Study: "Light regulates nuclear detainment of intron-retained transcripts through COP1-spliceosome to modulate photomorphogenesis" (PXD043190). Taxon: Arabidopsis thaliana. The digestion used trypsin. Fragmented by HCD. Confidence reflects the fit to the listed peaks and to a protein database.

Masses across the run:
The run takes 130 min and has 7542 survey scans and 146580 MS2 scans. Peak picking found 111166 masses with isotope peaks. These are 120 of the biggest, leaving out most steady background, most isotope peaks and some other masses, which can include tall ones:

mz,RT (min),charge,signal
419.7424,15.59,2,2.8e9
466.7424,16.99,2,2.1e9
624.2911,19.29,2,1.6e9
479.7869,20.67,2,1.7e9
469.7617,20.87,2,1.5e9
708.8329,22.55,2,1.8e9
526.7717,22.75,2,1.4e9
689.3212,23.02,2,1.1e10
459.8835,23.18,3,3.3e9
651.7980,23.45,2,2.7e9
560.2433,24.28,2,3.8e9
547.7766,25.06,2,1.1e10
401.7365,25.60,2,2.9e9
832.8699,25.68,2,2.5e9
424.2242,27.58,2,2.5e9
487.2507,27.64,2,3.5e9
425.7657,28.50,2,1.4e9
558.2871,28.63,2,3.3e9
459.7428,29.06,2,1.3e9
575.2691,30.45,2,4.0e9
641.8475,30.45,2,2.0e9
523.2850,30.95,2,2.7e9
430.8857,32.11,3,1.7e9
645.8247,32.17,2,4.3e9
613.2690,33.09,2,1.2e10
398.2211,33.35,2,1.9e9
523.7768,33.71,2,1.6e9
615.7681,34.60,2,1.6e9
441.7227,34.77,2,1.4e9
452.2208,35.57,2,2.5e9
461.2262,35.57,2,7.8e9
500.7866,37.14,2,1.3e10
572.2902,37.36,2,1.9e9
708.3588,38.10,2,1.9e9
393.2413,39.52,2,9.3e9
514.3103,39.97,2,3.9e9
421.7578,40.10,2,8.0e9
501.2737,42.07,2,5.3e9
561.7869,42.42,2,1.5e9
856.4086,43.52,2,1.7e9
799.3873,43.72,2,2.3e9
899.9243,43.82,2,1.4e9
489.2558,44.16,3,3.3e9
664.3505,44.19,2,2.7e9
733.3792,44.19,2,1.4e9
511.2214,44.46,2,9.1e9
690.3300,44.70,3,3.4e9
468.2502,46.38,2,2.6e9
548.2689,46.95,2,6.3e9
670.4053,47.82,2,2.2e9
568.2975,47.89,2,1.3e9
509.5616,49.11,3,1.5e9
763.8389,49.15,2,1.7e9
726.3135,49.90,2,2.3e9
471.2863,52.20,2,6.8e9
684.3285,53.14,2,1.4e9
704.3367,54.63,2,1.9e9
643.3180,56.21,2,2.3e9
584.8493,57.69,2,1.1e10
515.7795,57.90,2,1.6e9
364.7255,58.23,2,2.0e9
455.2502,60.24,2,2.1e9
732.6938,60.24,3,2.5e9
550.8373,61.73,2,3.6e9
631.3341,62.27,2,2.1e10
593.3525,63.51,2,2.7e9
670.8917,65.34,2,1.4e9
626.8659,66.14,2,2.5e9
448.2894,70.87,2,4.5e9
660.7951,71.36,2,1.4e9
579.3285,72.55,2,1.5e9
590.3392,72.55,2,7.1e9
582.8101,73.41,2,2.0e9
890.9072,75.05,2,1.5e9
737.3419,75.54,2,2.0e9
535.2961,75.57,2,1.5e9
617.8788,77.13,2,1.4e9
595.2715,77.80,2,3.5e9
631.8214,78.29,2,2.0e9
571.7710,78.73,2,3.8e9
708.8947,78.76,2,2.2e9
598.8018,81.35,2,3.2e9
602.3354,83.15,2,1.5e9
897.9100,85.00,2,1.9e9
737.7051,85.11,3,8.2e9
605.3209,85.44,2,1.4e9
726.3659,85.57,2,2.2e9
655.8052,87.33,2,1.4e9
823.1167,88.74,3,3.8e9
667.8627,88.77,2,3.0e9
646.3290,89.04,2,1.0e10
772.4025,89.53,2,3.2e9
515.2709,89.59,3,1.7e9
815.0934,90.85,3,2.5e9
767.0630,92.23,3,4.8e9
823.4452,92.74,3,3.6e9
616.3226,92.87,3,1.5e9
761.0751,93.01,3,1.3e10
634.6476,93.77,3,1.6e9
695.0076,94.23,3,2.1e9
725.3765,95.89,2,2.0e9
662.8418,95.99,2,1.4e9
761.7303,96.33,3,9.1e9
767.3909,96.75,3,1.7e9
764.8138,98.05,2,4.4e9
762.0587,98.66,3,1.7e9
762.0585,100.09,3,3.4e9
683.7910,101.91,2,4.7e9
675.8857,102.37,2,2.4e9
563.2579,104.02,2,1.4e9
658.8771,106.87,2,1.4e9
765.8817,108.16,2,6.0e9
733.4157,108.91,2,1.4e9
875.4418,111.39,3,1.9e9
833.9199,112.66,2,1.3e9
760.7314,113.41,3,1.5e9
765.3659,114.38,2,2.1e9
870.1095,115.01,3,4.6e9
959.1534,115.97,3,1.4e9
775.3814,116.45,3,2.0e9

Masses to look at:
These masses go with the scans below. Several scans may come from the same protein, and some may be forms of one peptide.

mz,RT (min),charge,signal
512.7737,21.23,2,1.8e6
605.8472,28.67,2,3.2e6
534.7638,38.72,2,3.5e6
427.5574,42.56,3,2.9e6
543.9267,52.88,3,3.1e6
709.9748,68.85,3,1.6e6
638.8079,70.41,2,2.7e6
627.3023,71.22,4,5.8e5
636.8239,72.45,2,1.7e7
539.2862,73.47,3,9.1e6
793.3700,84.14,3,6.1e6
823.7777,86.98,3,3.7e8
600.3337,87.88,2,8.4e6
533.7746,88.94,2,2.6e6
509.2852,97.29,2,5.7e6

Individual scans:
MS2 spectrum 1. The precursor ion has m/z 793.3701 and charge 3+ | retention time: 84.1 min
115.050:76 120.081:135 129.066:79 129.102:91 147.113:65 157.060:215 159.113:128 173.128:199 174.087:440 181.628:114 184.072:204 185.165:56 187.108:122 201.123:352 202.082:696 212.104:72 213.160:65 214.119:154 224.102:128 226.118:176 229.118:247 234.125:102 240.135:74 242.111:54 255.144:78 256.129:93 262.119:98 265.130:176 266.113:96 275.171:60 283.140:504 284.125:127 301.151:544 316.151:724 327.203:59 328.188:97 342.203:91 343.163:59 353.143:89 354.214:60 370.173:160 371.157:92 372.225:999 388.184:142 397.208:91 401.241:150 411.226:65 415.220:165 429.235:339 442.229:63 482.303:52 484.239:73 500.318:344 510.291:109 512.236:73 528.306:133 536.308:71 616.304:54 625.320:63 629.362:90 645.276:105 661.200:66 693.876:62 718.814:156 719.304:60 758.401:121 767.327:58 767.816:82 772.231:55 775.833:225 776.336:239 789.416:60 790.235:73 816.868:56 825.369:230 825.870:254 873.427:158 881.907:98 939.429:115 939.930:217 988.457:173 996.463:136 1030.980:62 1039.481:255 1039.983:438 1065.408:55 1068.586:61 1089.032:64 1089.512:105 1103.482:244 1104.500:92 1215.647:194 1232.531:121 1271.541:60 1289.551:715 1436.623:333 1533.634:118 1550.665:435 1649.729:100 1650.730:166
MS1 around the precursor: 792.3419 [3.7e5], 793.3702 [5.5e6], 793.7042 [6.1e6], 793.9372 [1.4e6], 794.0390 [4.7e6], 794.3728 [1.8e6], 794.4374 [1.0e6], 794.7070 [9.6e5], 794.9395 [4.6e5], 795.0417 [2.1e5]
Explained peaks: {"y3": 372.225, "int. SLD": 316.151, "y11": 1289.551, "b2": 202.082, "b3": 301.151, "b3-H2O": 283.140, "a2": 174.087, "y18++ isotope": 1039.983, "y13": 1550.665, "int. SL": 201.123, "y4": 500.318, "int. SLDI": 429.235, "y12": 1436.623, "y18++": 1039.481, "y14++ isotope": 825.870, "int. LD": 229.118, "y9": 1103.482, "y13++ isotope": 776.336, "y14++": 825.369, "y13++": 775.833, "y16++ isotope": 939.930, "b2-H2O": 184.072, "int. SL-CO": 173.128, "int. PQ": 226.118, "y8": 988.457, "y14 isotope": 1650.730, "int. VSLD": 415.220, "b4-H2O": 370.173, "y7": 873.427, "y12++": 718.814, "int. VN": 214.119, "b4": 388.184, "F immonium": 120.081, "int. SV-CO": 159.113, "b3-NH3": 284.125, "int. SV": 187.108, "y10": 1232.531, "y6": 758.401, "y13-NH3": 1533.634, "y16++": 939.429, "y11++": 645.276, "int. NF-CO": 234.125, "y14": 1649.729, "int. NF": 262.119, "y15++": 881.907, "int. DIV": 328.188, "b4-NH3": 371.157, "y1-H2O": 129.102, "int. LDI": 342.203, "y5": 629.362, "b5-NH3": 484.239, "int. IV": 213.160, "y1": 147.113, "y19++": 1089.032, "int. DIVN": 442.229, "y18-NH3++": 1030.980, "y2": 275.171, "y3-H2O": 354.214, "y11-H2O": 1271.541, "int. IVN": 327.203, "y13-NH3++": 767.327, "int. IV-CO": 185.165}
Match: NSVSLDIVNFGEDDDEEKPQK
Probability: 99%
From: 26S proteasome non-ATPase regulatory subunit 4 homolog (RPN10, P55034)

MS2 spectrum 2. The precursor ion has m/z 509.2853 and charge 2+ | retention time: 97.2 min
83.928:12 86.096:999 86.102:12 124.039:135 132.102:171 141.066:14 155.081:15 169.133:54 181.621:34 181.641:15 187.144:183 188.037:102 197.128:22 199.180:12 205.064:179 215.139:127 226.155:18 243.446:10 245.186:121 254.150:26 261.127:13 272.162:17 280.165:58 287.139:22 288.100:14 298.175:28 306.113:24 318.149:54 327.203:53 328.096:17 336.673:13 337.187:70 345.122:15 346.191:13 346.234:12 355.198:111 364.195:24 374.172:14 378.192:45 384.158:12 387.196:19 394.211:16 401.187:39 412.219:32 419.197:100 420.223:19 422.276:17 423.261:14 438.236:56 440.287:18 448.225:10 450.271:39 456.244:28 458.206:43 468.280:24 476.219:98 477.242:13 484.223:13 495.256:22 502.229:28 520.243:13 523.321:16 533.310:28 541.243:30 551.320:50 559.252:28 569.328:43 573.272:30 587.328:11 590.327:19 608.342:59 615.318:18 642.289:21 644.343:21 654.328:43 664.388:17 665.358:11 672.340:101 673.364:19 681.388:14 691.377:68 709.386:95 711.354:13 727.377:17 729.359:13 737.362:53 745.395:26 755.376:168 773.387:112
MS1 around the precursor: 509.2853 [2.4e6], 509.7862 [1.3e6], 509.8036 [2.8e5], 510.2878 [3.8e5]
Explained peaks: nothing assigned
Match: no peptide assigned

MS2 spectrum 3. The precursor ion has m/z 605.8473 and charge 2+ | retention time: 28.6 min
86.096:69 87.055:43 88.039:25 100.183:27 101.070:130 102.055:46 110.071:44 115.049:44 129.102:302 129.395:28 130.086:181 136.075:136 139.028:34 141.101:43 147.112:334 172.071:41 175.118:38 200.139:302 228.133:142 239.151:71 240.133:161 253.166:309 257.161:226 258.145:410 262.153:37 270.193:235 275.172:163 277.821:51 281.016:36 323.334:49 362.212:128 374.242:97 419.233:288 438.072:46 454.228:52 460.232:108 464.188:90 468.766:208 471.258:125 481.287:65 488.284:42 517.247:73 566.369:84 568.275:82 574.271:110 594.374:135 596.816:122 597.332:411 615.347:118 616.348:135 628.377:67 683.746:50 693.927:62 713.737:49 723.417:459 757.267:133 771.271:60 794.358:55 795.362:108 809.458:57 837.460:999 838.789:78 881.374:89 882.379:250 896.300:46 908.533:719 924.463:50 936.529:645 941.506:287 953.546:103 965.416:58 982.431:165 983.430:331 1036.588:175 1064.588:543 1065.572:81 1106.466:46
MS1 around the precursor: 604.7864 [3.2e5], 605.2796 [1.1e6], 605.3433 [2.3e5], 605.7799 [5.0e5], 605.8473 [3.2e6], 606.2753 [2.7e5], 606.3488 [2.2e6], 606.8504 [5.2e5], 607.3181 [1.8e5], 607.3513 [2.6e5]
Explained peaks: {"b7": 837.460, "a8": 908.533, "b8": 936.529, "b9": 1064.588, "b6": 723.417, "p-NH3++": 597.332, "y2-NH3": 258.145, "y1": 147.112, "b2-NH3": 253.166, "int. NL-CO": 200.139, "y1-H2O": 129.102, "b7++": 419.233, "y8": 941.506, "b2": 270.193, "y2-H2O": 257.161, "b8++": 468.766, "y1-NH3": 130.086, "a9": 1036.588, "y2": 275.172, "int. NL": 228.133, "b5": 594.374, "Q immonium": 101.070, "b6++": 362.212, "y8++": 471.258, "y3": 374.242, "int. PNLEN": 568.275, "L/I immonium": 86.096, "b4": 481.287, "int. PNLE": 454.228, "E immonium": 102.055, "N immonium": 87.055, "y4": 488.284}
Match: LRPNLENVQK
Probability: 99%
From: Proline iminopeptidase (PIP, P93732)

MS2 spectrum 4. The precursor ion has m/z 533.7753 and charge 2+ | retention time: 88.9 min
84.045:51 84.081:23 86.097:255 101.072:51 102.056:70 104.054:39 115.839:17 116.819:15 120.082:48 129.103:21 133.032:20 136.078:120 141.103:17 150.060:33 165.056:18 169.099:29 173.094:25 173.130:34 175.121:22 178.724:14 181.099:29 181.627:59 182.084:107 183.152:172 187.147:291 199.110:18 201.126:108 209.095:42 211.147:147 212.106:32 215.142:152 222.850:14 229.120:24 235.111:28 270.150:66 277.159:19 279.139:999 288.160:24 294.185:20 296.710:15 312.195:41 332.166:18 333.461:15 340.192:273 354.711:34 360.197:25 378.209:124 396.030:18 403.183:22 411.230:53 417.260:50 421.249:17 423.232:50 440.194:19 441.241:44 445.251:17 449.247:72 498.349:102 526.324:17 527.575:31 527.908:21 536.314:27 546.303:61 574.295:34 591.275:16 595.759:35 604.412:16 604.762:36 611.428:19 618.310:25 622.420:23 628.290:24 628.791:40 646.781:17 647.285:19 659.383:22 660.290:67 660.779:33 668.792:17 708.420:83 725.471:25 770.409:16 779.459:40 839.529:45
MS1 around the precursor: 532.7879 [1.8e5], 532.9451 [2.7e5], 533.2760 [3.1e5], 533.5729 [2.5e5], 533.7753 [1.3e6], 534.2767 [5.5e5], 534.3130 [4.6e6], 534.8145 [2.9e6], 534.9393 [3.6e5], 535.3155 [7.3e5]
Explained peaks: {"y2": 279.139, "a2": 187.147, "int. PIE": 340.192, "L/I immonium": 86.097, "int. PI-CO": 183.152, "b2": 215.142, "int. PI": 211.147, "b3": 378.209, "Y immonium": 136.078, "y1": 182.084, "b4": 449.247, "E immonium": 102.056, "b5": 546.303, "int. APIE": 411.230, "E-H2O immonium": 84.045, "int. AP": 169.099, "int. YA": 235.111, "b3-H2O": 360.197, "b6": 659.383, "int. LY": 277.159, "int. YAP": 332.166, "int. AP-CO": 141.103, "int. LYAP": 445.251, "a4": 421.249}
Match: TLYAPIEPY
Probability: 99%
From: Proline iminopeptidase (PIP, P93732)

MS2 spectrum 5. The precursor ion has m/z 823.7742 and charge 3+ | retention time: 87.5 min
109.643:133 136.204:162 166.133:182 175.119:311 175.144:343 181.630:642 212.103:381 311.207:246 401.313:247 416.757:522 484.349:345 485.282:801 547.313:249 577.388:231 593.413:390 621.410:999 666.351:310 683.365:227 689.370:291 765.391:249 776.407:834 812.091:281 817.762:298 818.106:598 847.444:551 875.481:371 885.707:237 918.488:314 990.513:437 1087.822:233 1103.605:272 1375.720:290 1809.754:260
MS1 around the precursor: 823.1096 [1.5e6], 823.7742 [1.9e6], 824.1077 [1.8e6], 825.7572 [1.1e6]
Explained peaks: nothing assigned
Match: none found

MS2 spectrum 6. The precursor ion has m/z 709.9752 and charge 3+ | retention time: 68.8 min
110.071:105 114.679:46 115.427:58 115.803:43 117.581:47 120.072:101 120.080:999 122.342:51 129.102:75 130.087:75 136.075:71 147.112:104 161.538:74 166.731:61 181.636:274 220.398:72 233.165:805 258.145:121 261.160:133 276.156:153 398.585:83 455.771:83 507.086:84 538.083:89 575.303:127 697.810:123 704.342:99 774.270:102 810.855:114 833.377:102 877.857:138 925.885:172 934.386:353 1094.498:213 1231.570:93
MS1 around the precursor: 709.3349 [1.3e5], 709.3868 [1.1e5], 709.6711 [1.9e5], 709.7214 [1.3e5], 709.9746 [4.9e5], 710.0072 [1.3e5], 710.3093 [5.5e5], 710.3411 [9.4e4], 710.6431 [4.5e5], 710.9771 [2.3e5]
Explained peaks: {"F immonium": 120.080, "a2": 233.165, "y16++": 934.386, "y10": 1094.498, "y16-NH3++": 925.885, "y2": 276.156, "b2": 261.160, "y5": 575.303, "y12++": 697.810, "y2-H2O": 258.145, "y14-H2O++": 810.855, "H immonium": 110.071, "y1": 147.112, "y7": 833.377, "y6": 704.342, "y11": 1231.570, "y1-H2O": 129.102, "y1-NH3": 130.087, "Y immonium": 136.075}
Match: FLNDEDYHGGFEEGEIEK
Probability: 99%
From: Strigolactone esterase D14 (D14, Q9SQR3)

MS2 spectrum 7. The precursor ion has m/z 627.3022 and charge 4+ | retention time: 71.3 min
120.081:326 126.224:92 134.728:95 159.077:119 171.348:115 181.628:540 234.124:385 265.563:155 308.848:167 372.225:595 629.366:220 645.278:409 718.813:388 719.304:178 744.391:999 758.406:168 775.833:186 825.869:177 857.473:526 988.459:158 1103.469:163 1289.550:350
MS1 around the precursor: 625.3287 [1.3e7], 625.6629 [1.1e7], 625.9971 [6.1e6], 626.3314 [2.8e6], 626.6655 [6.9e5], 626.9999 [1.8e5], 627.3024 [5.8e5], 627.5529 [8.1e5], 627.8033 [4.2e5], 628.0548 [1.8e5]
Compared with scan 1, this peptide measures about 128.09 Da heavier. Shared peaks include that scan's y3, y6, y8, y11, y11++, y12++ and y13++.
Explained peaks: {"b7": 744.391, "y3": 372.225, "b8": 857.473, "y11++": 645.278, "y12++": 718.813, "y11": 1289.550, "F immonium": 120.081, "b6": 629.366, "y13++": 775.833, "y6": 758.406, "y8": 988.459}
Match: KNSVSLDIVNFGEDDDEEKPQK
Probability: 90%
From: 26S proteasome non-ATPase regulatory subunit 4 homolog (RPN10, P55034)

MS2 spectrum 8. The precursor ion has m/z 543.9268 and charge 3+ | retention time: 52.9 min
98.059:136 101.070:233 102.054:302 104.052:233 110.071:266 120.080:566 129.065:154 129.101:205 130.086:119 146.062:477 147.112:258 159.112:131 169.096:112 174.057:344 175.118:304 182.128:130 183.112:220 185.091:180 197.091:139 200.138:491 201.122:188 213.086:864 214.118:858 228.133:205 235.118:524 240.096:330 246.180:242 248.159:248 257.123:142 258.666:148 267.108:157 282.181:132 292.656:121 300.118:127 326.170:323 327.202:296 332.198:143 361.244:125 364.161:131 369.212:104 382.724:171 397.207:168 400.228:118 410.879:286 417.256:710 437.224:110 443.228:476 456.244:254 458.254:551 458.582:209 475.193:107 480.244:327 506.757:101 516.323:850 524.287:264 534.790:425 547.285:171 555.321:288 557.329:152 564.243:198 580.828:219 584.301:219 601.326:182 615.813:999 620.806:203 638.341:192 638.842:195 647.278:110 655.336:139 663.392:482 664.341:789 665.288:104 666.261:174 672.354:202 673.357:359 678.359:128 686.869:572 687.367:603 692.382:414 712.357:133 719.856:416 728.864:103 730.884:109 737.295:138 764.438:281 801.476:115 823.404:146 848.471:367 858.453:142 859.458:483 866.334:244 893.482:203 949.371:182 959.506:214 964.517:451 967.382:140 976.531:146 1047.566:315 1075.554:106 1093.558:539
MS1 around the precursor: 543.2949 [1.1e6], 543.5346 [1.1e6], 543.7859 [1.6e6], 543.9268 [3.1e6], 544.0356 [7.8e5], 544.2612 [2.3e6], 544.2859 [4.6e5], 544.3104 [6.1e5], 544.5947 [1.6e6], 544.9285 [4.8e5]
Explained peaks: {"y10++": 615.813, "y4": 516.323, "y11++": 664.341, "y3": 417.256, "F immonium": 120.080, "y9": 1093.558, "y5": 663.392, "a1": 146.062, "y11+++": 443.228, "y8": 964.517, "y12-H2O++": 719.856, "b1": 174.057, "y1": 175.118, "E immonium": 102.054, "y10+++": 410.879, "y6": 764.438, "H immonium": 110.071, "b7": 866.334, "M immonium": 104.052, "y7": 893.482, "int. PHEAE": 564.243, "b8-H2O": 949.371, "b5": 666.261, "y9++": 547.285, "y6++": 382.724, "y4++": 258.666, "y5++": 332.198, "b8": 967.382, "y11-H2O++": 655.336, "b6": 737.295, "int. EPH": 364.161, "y3-NH3": 400.228, "b8-H2O++": 475.193, "y9-H2O": 1075.554, "int. PHEAET": 665.288, "y12++": 728.864}
Match: [Acetyl]-MEPHEAETFVNKR
Probability: 99%
From: Proline iminopeptidase (PIP, P93732)

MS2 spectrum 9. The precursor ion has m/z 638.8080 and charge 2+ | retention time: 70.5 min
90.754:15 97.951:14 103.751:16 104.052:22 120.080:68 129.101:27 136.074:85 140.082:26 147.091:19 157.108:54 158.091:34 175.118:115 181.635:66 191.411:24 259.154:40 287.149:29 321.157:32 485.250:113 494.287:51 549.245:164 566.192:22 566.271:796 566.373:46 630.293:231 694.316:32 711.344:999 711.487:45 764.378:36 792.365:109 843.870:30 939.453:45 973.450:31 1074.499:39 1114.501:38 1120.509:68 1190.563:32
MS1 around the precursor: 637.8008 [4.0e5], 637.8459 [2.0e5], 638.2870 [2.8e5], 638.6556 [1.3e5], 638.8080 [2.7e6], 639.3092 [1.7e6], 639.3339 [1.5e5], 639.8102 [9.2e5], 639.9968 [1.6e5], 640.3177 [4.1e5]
Explained peaks: {"y5": 711.344, "b4": 566.271, "p-NH3++": 630.293, "b4-NH3": 549.245, "y1": 175.118, "y3": 485.250, "b6": 792.365, "Y immonium": 136.074, "F immonium": 120.080, "y8": 1120.509, "y1-H2O": 157.108, "y1-NH3": 158.091, "y5-NH3": 694.316, "y2-NH3": 321.157, "b2-NH3": 287.149}
Match: RFFDPEFYR
Probability: 99%
From: Proline iminopeptidase (PIP, P93732)

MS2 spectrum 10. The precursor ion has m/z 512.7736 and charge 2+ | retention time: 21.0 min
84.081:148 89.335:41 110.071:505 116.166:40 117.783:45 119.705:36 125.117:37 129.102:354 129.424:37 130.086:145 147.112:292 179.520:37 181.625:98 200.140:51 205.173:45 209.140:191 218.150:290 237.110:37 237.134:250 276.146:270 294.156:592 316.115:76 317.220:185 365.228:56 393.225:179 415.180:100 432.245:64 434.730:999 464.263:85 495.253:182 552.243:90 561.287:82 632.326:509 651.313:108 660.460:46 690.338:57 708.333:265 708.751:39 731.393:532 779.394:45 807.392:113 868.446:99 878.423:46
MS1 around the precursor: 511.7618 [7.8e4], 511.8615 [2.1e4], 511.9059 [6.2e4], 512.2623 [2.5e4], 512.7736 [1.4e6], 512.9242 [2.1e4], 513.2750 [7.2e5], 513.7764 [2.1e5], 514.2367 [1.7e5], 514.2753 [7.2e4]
Explained peaks: {"y8++": 434.730, "b3": 294.156, "y7": 731.393, "y6": 632.326, "H immonium": 110.071, "a2": 129.102, "y1": 147.112, "y2": 218.150, "b3-H2O": 276.146, "b7": 708.333, "int. VH": 237.134, "int. VH-CO": 209.140, "y3": 317.220, "b4": 393.225, "K-NH3 immonium": 84.081, "y1-NH3": 130.086, "b8": 807.392, "int. VAED": 415.180, "y8": 868.446, "b5": 464.263, "y5": 561.287, "int. AED": 316.115, "y4": 432.245, "a4": 365.228, "y2-H2O": 200.140}
Match: GVHVAEDVAK
Probability: 99%
From: Signal recognition particle 43 kDa protein, chloroplastic (CAO, O22265)

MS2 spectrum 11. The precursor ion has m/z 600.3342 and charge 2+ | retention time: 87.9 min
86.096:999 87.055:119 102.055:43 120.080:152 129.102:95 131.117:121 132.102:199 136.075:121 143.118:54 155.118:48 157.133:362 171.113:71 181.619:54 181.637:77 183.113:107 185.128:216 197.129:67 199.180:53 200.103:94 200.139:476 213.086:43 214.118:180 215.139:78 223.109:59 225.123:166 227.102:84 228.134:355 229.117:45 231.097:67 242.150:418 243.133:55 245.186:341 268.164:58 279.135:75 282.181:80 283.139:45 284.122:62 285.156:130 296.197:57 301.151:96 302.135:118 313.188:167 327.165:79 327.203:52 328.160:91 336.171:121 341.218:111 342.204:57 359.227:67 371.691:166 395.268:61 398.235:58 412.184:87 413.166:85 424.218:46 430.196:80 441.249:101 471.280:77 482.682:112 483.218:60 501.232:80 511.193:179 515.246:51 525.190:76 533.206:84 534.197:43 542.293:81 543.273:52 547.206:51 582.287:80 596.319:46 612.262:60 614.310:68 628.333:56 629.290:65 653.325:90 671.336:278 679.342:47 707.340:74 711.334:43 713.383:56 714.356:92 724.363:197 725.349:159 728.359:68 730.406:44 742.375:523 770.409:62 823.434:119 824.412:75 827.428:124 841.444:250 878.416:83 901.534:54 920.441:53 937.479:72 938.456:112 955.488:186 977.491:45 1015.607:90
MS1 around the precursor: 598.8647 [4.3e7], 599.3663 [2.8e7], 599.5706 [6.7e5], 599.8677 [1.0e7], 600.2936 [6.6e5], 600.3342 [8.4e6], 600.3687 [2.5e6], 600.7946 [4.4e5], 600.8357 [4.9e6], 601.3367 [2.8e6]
Explained peaks: {"L/I immonium": 86.096, "b7": 742.375, "b2": 242.150, "y2": 245.186, "b6": 671.336, "b8": 841.444, "y1": 132.102, "b7-H2O": 724.363, "b9": 955.488, "b3": 313.188, "b2-NH3": 225.123, "b7-NH3": 725.349, "int. AVN": 285.156, "N immonium": 87.055, "b8-H2O": 823.434, "int. TEA": 302.135, "b9-NH3": 938.456, "y3-H2O": 341.218, "b4": 441.249, "int. AQT": 301.151, "int. QAQ": 328.160, "b6-H2O": 653.325, "b5": 542.293, "int. AQTE": 430.196, "b8-NH3": 824.412, "b9-H2O": 937.479, "y3": 359.227, "int. TEA-H2O": 284.122, "y3-NH3": 342.204, "int. VNL": 327.203, "b4-NH3": 424.218, "int. AQT-H2O": 283.139, "E immonium": 102.055}
Match: LQAQTEAVNLL
Probability: 99%
From: 26S proteasome non-ATPase regulatory subunit 4 homolog (RPN10, P55034)

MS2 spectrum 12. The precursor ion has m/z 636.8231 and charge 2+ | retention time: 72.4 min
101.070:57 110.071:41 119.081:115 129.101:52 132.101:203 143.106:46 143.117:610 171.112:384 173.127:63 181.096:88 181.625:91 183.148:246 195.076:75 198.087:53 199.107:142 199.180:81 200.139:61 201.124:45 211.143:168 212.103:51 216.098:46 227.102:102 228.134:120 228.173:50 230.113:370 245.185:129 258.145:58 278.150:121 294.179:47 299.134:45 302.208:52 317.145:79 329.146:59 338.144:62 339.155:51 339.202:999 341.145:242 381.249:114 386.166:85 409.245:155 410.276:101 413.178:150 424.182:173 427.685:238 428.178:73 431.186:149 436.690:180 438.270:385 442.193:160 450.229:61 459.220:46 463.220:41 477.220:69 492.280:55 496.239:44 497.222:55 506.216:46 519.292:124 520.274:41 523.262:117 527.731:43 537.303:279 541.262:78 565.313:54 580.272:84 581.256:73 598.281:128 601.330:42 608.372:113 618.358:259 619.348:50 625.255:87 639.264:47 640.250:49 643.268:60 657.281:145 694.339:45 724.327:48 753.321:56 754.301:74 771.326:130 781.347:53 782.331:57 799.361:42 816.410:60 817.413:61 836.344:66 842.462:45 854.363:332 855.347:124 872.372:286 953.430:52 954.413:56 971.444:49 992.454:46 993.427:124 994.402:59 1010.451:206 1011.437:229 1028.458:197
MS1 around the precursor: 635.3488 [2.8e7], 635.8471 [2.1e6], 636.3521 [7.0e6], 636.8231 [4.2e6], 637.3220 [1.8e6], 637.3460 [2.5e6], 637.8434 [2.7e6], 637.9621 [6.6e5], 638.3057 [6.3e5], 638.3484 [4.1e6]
Explained peaks: {"b2": 230.113, "b8-H2O": 854.363, "b8": 872.372, "int. NPE": 341.145, "b10-NH3": 1011.437, "b10-H2O": 1010.451, "y1": 132.101, "b10": 1028.458, "int. PENT": 442.193, "b4-H2O": 413.178, "b4": 431.186, "b6": 657.281, "b7": 771.326, "y2": 245.185, "int. PENTVG": 598.281, "b8-NH3": 855.347, "b3": 317.145, "int. PENTV": 541.262, "b7-NH3": 754.301, "int. SNPE": 428.178, "int. TVG": 258.145, "Q immonium": 101.070, "b9-NH3": 954.413, "b7-H2O": 753.321, "y3": 302.208, "b9-H2O": 953.430, "b2-H2O": 212.103, "b6-NH3": 640.250, "b9": 971.444, "b6-H2O": 639.264, "b3-H2O": 299.134, "y8": 842.462}
Match: TQSNPENTVGIL
Probability: 95%
From: 26S proteasome non-ATPase regulatory subunit 4 homolog (RPN10, P55034)

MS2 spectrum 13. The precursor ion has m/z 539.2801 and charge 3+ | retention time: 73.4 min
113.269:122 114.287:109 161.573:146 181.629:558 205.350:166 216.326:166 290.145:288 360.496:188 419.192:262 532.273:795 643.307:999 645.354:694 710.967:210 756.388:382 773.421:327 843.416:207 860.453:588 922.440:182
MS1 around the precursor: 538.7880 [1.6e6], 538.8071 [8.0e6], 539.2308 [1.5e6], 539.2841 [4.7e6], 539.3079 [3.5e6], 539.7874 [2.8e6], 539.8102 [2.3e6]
Explained peaks: {"b6": 643.307, "y4": 532.273, "y5": 645.354, "y7": 860.453, "b7": 756.388, "y6": 773.421, "y2": 290.145, "y3": 419.192, "b8": 843.416}
Match: KADEQALSQLLEDR
Probability: 99%
From: Signal recognition particle 43 kDa protein, chloroplastic (CAO, O22265)

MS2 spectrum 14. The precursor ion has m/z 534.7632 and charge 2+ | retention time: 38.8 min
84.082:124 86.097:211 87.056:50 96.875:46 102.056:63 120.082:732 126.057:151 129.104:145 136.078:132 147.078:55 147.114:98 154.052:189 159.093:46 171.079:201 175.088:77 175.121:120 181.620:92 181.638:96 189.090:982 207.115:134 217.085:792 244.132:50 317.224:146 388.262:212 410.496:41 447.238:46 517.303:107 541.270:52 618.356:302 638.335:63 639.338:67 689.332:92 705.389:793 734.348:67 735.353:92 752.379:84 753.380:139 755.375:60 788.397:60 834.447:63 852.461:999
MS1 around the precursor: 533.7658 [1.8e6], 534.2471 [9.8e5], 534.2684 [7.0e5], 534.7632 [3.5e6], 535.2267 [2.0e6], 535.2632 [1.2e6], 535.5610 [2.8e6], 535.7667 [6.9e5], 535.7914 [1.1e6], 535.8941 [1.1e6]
Explained peaks: {"y8": 852.461, "a2": 189.090, "y7": 705.389, "b2": 217.085, "F immonium": 120.082, "y6": 618.356, "y4": 388.262, "L/I immonium": 86.097, "y3": 317.224, "y1-H2O": 129.104, "K-NH3 immonium": 84.082, "y5": 517.303, "y1": 147.114, "y8-H2O": 834.447, "E immonium": 102.056}
Match: SEFSTEAGLK
Probability: 99%
From: NADH-ubiquinone oxidoreductase chain 2 (ND2, O05000)

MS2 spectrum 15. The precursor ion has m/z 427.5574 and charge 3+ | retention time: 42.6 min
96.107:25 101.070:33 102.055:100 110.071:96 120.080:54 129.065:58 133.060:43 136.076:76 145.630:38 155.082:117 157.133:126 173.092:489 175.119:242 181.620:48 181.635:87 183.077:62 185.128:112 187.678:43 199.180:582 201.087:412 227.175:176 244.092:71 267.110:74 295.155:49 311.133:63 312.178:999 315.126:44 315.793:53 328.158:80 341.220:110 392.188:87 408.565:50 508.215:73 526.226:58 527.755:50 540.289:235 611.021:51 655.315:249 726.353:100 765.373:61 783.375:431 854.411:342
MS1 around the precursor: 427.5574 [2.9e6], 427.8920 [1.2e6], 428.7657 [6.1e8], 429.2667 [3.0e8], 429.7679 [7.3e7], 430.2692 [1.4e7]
Explained peaks: {"y2": 312.178, "a2": 199.180, "int. AE-CO": 173.092, "y7": 783.375, "int. AE": 201.087, "y8": 854.411, "y5": 655.315, "y1": 175.119, "y4": 540.289, "b2": 227.175, "int. LA-CO": 157.133, "int. LA": 185.128, "y6": 726.353, "E immonium": 102.055, "H immonium": 110.071, "y7++": 392.188, "y5++": 328.158, "int. GAD": 244.092, "int. AE-H2O": 183.077, "int. AG": 129.065, "y2-NH3": 295.155, "int. AG-CO": 101.070}
Match: LLAEAGADLDHR
Probability: 99%
From: Signal recognition particle 43 kDa protein, chloroplastic (CAO, O22265)

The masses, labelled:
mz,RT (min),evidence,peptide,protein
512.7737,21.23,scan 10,GVHVAEDVAK,CAO
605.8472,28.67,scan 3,LRPNLENVQK,PIP
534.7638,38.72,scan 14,SEFSTEAGLK,ND2
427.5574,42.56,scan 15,LLAEAGADLDHR,CAO
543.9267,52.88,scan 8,[Acetyl]-MEPHEAETFVNKR,PIP
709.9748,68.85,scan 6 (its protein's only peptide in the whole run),FLNDEDYHGGFEEGEIEK,D14 (rests on one peptide)
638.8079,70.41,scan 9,RFFDPEFYR,PIP
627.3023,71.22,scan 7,KNSVSLDIVNFGEDDDEEKPQK,RPN10
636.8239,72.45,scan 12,TQSNPENTVGIL,RPN10
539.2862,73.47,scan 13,KADEQALSQLLEDR,CAO
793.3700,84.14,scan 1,NSVSLDIVNFGEDDDEEKPQK,RPN10
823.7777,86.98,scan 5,no label,-
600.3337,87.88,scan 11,LQAQTEAVNLL,RPN10
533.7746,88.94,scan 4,TLYAPIEPY,PIP
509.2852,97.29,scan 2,no label,-

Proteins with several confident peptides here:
- Scans 1, 7, 11 and 12: 4 peptides of 26S proteasome non-ATPase regulatory subunit 4 homolog (RPN10, P55034). These scans cover residues 26-36, 41-52 and 134-155 of its 386 residues.
- Scans 3, 4, 8 and 9: 4 peptides of Proline iminopeptidase (PIP, P93732). These scans cover residues 52-73, 116-124 and 270-279 of its 380 residues.
- Scans 10, 13 and 15: 3 peptides of Signal recognition particle 43 kDa protein, chloroplastic (CAO, O22265). These scans cover residues 138-151, 178-189 and 302-311 of its 373 residues.